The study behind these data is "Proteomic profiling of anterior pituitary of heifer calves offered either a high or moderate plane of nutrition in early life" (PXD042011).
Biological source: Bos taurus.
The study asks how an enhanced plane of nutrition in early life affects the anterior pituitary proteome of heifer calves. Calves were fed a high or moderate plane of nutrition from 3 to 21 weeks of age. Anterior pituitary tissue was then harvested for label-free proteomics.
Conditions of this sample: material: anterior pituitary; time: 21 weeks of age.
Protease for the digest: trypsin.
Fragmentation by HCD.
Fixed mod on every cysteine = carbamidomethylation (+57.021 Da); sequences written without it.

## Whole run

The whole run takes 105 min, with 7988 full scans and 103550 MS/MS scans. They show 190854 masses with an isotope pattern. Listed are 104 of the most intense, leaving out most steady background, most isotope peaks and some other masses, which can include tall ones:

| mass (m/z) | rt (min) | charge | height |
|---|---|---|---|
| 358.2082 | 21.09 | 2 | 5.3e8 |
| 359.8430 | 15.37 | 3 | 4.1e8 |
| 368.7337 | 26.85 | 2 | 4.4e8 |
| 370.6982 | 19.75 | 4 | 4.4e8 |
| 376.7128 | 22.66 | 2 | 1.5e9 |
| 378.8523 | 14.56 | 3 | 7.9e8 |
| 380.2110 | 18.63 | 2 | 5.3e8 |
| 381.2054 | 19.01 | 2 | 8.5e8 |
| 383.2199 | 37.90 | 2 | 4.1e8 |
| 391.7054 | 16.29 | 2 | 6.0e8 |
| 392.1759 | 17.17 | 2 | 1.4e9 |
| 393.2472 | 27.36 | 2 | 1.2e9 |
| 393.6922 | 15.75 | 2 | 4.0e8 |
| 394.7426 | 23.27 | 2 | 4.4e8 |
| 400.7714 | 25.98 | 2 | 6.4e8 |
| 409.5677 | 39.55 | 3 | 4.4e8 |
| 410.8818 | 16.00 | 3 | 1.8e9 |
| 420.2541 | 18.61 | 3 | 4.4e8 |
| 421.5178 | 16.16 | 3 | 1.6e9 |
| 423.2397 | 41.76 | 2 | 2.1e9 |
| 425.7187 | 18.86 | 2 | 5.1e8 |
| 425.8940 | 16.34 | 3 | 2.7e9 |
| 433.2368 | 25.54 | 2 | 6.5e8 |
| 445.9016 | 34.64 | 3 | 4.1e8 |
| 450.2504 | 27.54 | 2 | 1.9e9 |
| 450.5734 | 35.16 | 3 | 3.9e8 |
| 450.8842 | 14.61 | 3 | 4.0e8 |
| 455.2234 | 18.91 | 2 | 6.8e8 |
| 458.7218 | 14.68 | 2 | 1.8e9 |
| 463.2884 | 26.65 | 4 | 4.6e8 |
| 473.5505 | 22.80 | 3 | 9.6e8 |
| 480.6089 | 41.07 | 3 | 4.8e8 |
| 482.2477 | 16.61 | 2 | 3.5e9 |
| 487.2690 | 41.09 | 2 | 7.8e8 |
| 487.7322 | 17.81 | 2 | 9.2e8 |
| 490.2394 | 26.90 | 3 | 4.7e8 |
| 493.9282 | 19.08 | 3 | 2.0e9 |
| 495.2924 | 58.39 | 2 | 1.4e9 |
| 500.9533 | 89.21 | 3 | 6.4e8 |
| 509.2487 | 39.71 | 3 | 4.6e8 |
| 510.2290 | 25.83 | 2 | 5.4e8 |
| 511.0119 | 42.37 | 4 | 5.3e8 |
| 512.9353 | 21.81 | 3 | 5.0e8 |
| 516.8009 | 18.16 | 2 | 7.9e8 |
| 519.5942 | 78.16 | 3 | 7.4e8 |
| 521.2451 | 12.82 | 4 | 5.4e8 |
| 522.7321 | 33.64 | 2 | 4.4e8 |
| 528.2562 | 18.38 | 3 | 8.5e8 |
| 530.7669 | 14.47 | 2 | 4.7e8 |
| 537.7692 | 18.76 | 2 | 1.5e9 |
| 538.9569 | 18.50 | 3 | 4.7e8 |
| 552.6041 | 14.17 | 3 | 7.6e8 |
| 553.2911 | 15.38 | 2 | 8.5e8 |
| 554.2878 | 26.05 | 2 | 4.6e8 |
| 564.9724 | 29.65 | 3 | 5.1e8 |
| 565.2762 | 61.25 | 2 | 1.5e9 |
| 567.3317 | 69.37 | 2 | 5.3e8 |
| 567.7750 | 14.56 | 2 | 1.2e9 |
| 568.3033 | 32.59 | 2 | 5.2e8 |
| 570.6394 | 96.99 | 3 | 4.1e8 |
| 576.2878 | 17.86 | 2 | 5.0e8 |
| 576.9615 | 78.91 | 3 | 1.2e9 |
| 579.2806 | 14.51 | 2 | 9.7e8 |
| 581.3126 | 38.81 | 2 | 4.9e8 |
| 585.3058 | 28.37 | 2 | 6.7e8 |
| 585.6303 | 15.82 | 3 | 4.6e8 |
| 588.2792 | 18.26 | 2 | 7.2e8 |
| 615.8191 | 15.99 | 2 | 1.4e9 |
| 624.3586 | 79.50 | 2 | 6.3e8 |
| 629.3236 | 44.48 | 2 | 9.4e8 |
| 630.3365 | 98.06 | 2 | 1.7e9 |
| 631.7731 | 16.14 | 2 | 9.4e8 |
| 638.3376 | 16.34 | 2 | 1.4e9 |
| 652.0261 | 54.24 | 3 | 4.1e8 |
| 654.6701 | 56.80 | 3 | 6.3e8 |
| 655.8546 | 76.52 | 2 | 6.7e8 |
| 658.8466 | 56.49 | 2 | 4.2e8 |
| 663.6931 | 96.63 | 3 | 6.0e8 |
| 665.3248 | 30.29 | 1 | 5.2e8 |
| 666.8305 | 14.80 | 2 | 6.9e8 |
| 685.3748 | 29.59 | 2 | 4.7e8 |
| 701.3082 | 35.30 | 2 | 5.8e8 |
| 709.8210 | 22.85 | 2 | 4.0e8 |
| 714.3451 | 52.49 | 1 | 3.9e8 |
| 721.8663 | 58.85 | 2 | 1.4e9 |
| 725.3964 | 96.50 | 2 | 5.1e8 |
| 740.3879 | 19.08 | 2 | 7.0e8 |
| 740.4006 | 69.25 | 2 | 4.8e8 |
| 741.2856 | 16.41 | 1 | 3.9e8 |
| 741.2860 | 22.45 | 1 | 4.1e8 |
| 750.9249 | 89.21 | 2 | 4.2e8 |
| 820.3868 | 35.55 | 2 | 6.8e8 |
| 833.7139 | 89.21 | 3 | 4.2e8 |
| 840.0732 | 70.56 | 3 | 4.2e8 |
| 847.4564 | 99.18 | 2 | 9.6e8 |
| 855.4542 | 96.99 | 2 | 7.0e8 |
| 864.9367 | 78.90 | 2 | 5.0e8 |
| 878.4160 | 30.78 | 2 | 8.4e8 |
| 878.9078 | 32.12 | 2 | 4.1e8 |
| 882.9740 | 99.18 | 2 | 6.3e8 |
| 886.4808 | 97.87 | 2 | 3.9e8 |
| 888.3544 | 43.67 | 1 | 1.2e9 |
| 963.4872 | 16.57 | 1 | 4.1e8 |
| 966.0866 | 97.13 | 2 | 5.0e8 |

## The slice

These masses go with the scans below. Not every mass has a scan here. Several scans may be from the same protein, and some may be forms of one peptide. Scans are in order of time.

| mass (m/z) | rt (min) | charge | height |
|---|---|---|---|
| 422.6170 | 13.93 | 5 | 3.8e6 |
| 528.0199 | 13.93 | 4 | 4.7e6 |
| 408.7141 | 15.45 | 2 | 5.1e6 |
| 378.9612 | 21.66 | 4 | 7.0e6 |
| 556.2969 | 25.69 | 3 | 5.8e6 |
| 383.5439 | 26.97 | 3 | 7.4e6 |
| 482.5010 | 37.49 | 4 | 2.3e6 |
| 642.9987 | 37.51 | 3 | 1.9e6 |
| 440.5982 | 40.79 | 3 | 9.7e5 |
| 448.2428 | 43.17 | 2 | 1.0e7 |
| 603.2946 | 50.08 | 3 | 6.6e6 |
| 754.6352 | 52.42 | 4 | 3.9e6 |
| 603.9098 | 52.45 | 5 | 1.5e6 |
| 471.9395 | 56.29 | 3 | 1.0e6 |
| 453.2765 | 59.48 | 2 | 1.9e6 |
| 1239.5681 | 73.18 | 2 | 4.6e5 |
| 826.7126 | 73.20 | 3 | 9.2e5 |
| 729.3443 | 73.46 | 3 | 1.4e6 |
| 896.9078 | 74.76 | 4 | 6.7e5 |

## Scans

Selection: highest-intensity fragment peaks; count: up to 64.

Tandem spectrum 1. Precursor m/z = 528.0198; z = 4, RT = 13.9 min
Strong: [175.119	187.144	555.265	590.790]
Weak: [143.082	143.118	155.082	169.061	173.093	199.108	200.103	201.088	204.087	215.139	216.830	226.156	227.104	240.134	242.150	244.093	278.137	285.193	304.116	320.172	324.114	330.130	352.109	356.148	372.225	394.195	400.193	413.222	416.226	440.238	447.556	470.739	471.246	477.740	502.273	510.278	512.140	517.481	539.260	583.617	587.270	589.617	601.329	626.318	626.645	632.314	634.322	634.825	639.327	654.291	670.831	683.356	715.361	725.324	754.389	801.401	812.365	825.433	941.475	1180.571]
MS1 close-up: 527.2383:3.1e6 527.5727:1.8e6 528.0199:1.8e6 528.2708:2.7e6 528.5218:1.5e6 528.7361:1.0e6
Rank 1: TLKEEAEKPEEAAKDQHR
How sure: 99%
Source protein: Glucosidase 2 subunit beta (PRKCSH, Q28034)
Labelled peaks: 187.144 a2, 590.790 y10^2, 555.265 y4, 175.119 y1, 632.314 y16^3, 215.139 b2, 440.238 y3, 683.356 y5, 394.195 y10^3, 201.088 internal EA, 356.148 internal PEE, 589.617 y15^3, 227.104 internal PE, 626.318 internal PEEAAK, 173.093 internal EA-CO, 477.740 y8^2, 754.389 y6, 801.401 b7, 330.130 internal EEA, 143.082 internal AA, 199.108 internal PE-CO, 413.222 y7^2, 825.433 y7, 278.137 y4^2, 601.329 b5, 244.093 internal DQ, 226.156 internal KP, 1180.571 y10

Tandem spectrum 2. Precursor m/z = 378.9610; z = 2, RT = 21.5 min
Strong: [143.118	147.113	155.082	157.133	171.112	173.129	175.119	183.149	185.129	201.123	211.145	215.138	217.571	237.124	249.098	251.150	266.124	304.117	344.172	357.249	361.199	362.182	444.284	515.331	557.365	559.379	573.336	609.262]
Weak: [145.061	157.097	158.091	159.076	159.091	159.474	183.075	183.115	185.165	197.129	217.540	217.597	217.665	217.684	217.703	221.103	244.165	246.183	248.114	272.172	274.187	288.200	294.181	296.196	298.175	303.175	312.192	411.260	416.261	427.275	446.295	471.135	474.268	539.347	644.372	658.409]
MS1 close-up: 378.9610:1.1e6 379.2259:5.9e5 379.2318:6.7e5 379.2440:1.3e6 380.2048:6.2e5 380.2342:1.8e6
Rank 1: no confident match

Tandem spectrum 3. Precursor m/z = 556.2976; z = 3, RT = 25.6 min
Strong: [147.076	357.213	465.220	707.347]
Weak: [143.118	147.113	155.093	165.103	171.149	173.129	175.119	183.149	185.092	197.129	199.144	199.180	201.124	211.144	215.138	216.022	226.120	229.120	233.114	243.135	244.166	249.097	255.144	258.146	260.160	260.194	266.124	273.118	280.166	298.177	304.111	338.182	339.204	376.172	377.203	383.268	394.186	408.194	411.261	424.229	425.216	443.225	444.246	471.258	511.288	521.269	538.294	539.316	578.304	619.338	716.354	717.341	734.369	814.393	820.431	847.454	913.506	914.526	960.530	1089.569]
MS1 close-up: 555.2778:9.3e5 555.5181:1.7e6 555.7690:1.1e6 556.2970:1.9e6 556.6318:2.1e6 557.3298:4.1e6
Rank 1: HQQALEILDNKTEK
How sure: 99%
Source protein: Secernin-3 (SCRN3, Q17QS0)
Labelled peaks: 707.347 b6, 465.220 b4, 734.369 y6, 847.454 y7, 578.304 b5, 147.113 y1, 820.431 b7, 619.338 y5, 960.530 y8, 394.186 b3, 266.124 b2, 717.341 y6-NH3, 377.203 y3, 376.172 b3-H2O, 249.097 b2-NH3, 424.229 y7^2, 716.354 y6-H2O, 471.258 internal LDNK, 1089.569 y9, 233.114 b4^2, 258.146 y2-H2O

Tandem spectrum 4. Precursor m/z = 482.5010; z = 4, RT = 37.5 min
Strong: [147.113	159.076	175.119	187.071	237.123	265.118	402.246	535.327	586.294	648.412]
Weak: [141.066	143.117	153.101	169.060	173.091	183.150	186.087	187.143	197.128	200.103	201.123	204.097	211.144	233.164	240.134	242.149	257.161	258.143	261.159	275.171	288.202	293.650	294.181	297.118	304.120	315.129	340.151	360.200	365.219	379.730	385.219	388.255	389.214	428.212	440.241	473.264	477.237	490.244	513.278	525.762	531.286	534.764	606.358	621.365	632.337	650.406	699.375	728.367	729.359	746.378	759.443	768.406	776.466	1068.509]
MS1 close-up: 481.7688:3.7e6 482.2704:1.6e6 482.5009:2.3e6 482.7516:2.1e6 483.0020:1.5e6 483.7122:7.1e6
Rank 1: PLYHHFTTAINTENIR
How sure: 99%
Source protein: G protein subunit alpha 13 (GNA13, G5E6P3)
Labelled peaks: 402.246 y3, 175.119 y1, 531.286 y4, 183.150 a2, 632.337 y5, 211.144 b2, 490.244 b8-H2O^2, 728.367 y6-H2O, 729.359 y6-NH3, 288.202 y2, 746.378 y6, 534.764 b9^2, 525.762 b9-H2O^2, 385.219 y3-NH3, 513.278 y4-H2O, 1068.509 b9

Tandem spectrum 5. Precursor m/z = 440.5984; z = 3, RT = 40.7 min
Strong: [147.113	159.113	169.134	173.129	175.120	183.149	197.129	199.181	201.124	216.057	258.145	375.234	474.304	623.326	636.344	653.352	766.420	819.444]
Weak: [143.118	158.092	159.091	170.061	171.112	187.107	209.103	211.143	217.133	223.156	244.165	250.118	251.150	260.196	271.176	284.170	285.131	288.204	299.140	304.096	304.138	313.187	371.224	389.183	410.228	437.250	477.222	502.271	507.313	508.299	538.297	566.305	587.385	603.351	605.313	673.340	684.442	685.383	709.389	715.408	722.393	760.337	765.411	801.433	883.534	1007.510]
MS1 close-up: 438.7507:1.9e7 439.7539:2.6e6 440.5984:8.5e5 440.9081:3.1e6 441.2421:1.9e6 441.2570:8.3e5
Rank 1: SVLHAQPIVSIR
How sure: 99%
Source protein: Amyloid beta (A4) protein-binding, family B, member 2 (APBB2, Q08E17)
Labelled peaks: 474.304 y4, 159.113 a2, 175.120 y1, 636.344 b6, 375.234 y3, 684.442 y6, 187.107 b2, 158.092 y1-NH3, 437.250 b4, 883.534 y8, 288.204 y2, 587.385 y5, 271.176 y2-NH3
Likely interfering peptide: ISLGMPVGPNAHK, charge 3, m/z 440.91; its peaks: 147.113 y1, 201.124 b2, 284.170 y2, 502.271 b5, 566.305 y5, 623.326 y6, 722.393 y7, 819.444 y8, 1007.510 y10

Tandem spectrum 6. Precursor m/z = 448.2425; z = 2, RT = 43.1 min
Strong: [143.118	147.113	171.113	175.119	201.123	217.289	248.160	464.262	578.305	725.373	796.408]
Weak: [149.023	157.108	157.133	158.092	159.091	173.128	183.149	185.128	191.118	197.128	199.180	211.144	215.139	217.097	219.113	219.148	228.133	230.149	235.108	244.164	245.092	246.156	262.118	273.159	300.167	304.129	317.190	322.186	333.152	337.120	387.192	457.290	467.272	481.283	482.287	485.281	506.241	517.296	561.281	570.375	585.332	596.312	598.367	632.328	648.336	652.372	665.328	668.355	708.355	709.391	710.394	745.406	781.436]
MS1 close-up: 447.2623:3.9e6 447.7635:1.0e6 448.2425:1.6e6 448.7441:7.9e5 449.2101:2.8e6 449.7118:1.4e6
Rank 1: VAFNFAAR
How sure: 99%
Source protein: Isobutyryl-CoA dehydrogenase, mitochondrial (ACAD8, Q0NXR6)
Labelled peaks: 725.373 y6, 578.305 y5, 143.118 a2, 796.408 y7, 175.119 y1, 464.262 y4, 171.113 b2, 317.190 y3, 246.156 y2, 191.118 internal AF-CO, 262.118 internal FN, 561.281 b5-H2O, 158.092 y1-NH3, 219.113 internal AF, 157.108 y1-H2O, 300.167 b3-H2O

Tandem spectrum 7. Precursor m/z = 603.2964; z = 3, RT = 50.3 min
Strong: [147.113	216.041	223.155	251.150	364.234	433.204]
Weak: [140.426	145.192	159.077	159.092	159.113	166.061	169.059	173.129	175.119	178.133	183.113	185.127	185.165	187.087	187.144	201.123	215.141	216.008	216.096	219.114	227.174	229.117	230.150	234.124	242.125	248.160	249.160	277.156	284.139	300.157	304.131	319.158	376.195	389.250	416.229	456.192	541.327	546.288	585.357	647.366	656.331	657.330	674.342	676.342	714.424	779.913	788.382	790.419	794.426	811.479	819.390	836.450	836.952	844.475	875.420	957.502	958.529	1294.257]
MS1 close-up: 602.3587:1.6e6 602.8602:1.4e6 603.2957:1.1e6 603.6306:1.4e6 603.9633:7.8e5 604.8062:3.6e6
Rank 1: LHIPWGDNSNQLNGDK
How sure: 99%
Source protein: G protein subunit alpha 13 (GNA13, G5E6P3)
Labelled peaks: 251.150 b2, 364.234 b3, 223.155 a2, 433.204 y4, 147.113 y1, 546.288 y5, 319.158 y3, 159.092 imm(W), 788.382 y7, 674.342 y6, 284.139 internal PW, 875.420 y8, 656.331 y6-H2O, 647.366 b5

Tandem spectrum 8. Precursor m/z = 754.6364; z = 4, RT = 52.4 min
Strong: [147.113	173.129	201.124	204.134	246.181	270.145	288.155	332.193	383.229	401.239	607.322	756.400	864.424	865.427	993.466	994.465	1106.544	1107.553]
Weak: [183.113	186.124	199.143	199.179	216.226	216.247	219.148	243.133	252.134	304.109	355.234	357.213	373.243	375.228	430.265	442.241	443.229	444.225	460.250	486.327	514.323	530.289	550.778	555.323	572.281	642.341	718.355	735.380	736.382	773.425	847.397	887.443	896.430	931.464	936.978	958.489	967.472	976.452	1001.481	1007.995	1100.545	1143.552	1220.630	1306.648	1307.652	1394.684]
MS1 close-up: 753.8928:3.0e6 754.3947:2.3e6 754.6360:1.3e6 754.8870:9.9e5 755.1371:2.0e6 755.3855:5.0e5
Rank 1: DRVALSNMNVIDRKPYPDDENVVEVK
How sure: 90%
Source protein: Aminopeptidase (NPEPPS, E1BP91)
Labelled peaks: 756.400 b7, 246.181 y2, 147.113 y1, 607.322 b11^2, 1143.552 y10, 887.443 b8, 958.489 y16^2, 1001.481 b9, 375.228 y3, 555.323 b5, 357.213 y3-H2O, 572.281 y10^2, 442.241 b4, 444.225 b8^2, 1100.545 b10, 936.978 b16^2, 931.464 y8, 550.778 b10^2
Likely interfering peptide: ISSLLEEQFQQGK, charge 2, m/z 753.89; its peaks: 201.124 b2, 204.134 y2, 288.155 b3, 332.193 y3, 401.239 b4, 460.250 y4, 514.323 b5, 735.380 y6, 864.424 y7, 993.466 y8, 1106.544 y9

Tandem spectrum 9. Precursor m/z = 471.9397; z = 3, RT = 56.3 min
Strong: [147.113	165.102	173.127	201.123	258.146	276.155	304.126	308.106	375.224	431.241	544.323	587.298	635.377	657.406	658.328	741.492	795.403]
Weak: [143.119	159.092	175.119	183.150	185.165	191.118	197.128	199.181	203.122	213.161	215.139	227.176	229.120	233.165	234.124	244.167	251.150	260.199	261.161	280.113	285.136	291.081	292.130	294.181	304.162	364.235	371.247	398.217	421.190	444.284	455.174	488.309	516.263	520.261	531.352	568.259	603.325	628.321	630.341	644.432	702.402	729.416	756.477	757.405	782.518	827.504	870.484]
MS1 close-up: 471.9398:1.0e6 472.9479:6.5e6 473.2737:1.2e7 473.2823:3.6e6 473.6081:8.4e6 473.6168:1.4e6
Rank 1: MREVAAVLLHFK
How sure: 99%
Source protein: Exocyst complex component 5 (EXOC5, F1MC71)
Labelled peaks: 658.328 b6, 147.113 y1, 657.406 y5, 544.323 y4, 587.298 b5, 431.241 y3, 757.405 b7, 364.235 internal LLH, 294.181 y2, 516.263 b4, 630.341 a6, 756.477 y6, 827.504 y7, 398.217 internal LHF, 870.484 b8

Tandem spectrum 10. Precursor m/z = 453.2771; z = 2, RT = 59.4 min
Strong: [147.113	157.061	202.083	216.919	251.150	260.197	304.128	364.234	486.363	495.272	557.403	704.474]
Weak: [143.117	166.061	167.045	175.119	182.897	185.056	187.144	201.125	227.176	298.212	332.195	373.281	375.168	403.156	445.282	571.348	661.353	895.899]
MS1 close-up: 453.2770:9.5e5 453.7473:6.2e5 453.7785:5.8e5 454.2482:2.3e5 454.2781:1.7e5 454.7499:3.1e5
Rank 1: SNFALLIK
How sure: 99%
Source protein: Cytochrome P450 20A1 (CYP20A1, Q5E980)
Labelled peaks: 202.083 b2, 147.113 y1, 704.474 y6, 557.403 y5, 260.197 y2, 486.363 y4, 332.195 internal FAL, 373.281 y3, 185.056 b2-NH3, 298.212 internal ALL, 445.282 internal FALL

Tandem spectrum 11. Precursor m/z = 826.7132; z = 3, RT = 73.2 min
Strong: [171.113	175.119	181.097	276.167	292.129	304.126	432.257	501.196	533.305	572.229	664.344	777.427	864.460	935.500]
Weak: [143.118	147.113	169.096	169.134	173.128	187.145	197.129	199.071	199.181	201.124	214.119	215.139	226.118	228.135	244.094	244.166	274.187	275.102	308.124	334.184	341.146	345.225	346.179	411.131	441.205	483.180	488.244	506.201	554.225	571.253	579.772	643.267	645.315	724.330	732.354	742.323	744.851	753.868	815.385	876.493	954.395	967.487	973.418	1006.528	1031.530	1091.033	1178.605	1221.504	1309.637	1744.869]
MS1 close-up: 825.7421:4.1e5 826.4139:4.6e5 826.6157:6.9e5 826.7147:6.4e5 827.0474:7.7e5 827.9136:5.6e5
Rank 1: FASYCLTEPGSGSDAASLMTSAVR
How sure: 99%
Source protein: Isobutyryl-CoA dehydrogenase, mitochondrial (ACAD8, Q0NXR6)
Labelled peaks: 664.344 y6, 864.460 y8, 533.305 y5, 935.500 y9, 501.196 internal PGSGSD, 175.119 y1, 777.427 y7, 432.257 y4, 954.395 b8-H2O, 1006.528 y10, 753.868 y16^2, 274.187 y2, 346.179 internal LMT, 742.323 b6, 744.851 y16-H2O^2, 345.225 y3, 411.131 internal SYC

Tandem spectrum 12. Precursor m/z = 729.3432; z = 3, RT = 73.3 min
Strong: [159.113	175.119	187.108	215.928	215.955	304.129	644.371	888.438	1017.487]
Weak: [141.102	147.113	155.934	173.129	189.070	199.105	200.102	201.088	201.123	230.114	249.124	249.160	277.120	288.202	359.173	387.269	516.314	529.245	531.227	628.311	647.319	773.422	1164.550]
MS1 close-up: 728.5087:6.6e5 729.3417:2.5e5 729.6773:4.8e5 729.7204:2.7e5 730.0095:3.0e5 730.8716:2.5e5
Rank 1: SVTQMVMGSTFEDEQEVIR
How sure: 99%
Source protein: Cytochrome P450 20A1 (CYP20A1, Q5E980)
Labelled peaks: 175.119 y1, 888.438 y7, 159.113 a2, 187.108 b2, 644.371 y5, 1017.487 y8, 288.202 y2, 230.114 internal TQ, 516.314 y4, 387.269 y3, 773.422 y6, 628.311 b6-H2O, 1164.550 y9, 201.123 internal VT, 173.129 internal VT-CO, 277.120 internal FE, 249.124 internal TF, 529.245 b5-H2O, 189.070 internal MG, 359.173 internal QMV

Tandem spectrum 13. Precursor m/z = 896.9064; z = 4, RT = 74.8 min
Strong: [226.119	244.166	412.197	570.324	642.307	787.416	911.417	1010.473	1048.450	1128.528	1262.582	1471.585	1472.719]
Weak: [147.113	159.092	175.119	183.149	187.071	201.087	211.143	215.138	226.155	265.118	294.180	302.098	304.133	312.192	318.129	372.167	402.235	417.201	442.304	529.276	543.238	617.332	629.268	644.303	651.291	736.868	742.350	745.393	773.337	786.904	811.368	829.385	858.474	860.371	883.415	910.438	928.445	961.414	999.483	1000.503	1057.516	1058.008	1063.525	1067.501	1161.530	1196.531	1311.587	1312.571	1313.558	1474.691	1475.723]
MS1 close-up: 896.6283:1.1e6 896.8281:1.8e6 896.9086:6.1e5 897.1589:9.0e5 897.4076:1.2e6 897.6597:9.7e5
Rank 1: KFCASGPYVGEDCPQWMVPITISTSEDSSHAK
How sure: 99%
Source protein: Aminopeptidase (NPEPPS, E1BP91)
Labelled peaks: 1472.719 y14, 911.417 b8, 1048.450 y10, 642.307 internal PQWMV, 1010.473 b9, 1128.528 y20-H2O^2, 1262.582 y12, 1471.585 b13, 412.197 internal PQW, 736.868 y14^2, 147.113 y1, 1311.587 b12, 961.414 y9, 860.371 y8, 543.238 internal PQWM, 1161.530 y11, 318.129 internal TSE, 302.098 internal GED, 294.180 internal PIT-H2O, 312.192 internal PIT, 651.291 b6, 159.092 imm(W), 1196.531 b11, 1057.516 y19^2, 1067.501 b10, 644.303 y6, 529.276 y5, 883.415 a8, 773.337 y7

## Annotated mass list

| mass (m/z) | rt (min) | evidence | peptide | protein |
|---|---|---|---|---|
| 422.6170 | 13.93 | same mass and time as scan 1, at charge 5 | TLKEEAEKPEEAAKDQHR | PRKCSH |
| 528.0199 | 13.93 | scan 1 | TLKEEAEKPEEAAKDQHR | PRKCSH |
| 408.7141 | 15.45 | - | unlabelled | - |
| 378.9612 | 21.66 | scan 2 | unlabelled | - |
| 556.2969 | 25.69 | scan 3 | HQQALEILDNKTEK | SCRN3 |
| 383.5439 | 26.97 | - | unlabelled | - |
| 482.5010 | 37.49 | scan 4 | PLYHHFTTAINTENIR | GNA13 |
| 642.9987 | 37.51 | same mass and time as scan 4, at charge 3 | PLYHHFTTAINTENIR | GNA13 |
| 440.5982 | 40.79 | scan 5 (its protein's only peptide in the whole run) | SVLHAQPIVSIR | APBB2 (rests on one peptide) |
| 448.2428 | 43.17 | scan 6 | VAFNFAAR | ACAD8 |
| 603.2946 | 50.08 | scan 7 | LHIPWGDNSNQLNGDK | GNA13 |
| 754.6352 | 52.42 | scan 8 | DRVALSNMNVIDRKPYPDDENVVEVK | NPEPPS |
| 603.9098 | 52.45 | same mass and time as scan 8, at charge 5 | DRVALSNMNVIDRKPYPDDENVVEVK | NPEPPS |
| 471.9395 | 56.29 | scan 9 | MREVAAVLLHFK | EXOC5 |
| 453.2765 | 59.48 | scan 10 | SNFALLIK | CYP20A1 |
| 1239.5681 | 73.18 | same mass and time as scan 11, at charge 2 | FASYCLTEPGSGSDAASLMTSAVR | ACAD8 |
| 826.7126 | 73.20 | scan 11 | FASYCLTEPGSGSDAASLMTSAVR | ACAD8 |
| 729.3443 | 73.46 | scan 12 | SVTQMVMGSTFEDEQEVIR | CYP20A1 |
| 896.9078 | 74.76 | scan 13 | KFCASGPYVGEDCPQWMVPITISTSEDSSHAK | NPEPPS |

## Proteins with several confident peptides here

- Scans 4 and 7: 2 peptides of G protein subunit alpha 13 (GNA13, G5E6P3). These scans cover residues 106-121 and 341-356 of its 398 residues.
- Scans 6 and 11: 2 peptides of Isobutyryl-CoA dehydrogenase, mitochondrial (ACAD8, Q0NXR6). These scans cover residues 52-59 and 156-179 of its 416 residues.
- Scans 8 and 13: 2 peptides of Aminopeptidase (NPEPPS, E1BP91). These scans cover residues 211-236 and 527-558 of its 921 residues.
- Scans 10 and 12: 2 peptides of Cytochrome P450 20A1 (CYP20A1, Q5E980). These scans cover residues 137-144 and 175-193 of its 462 residues.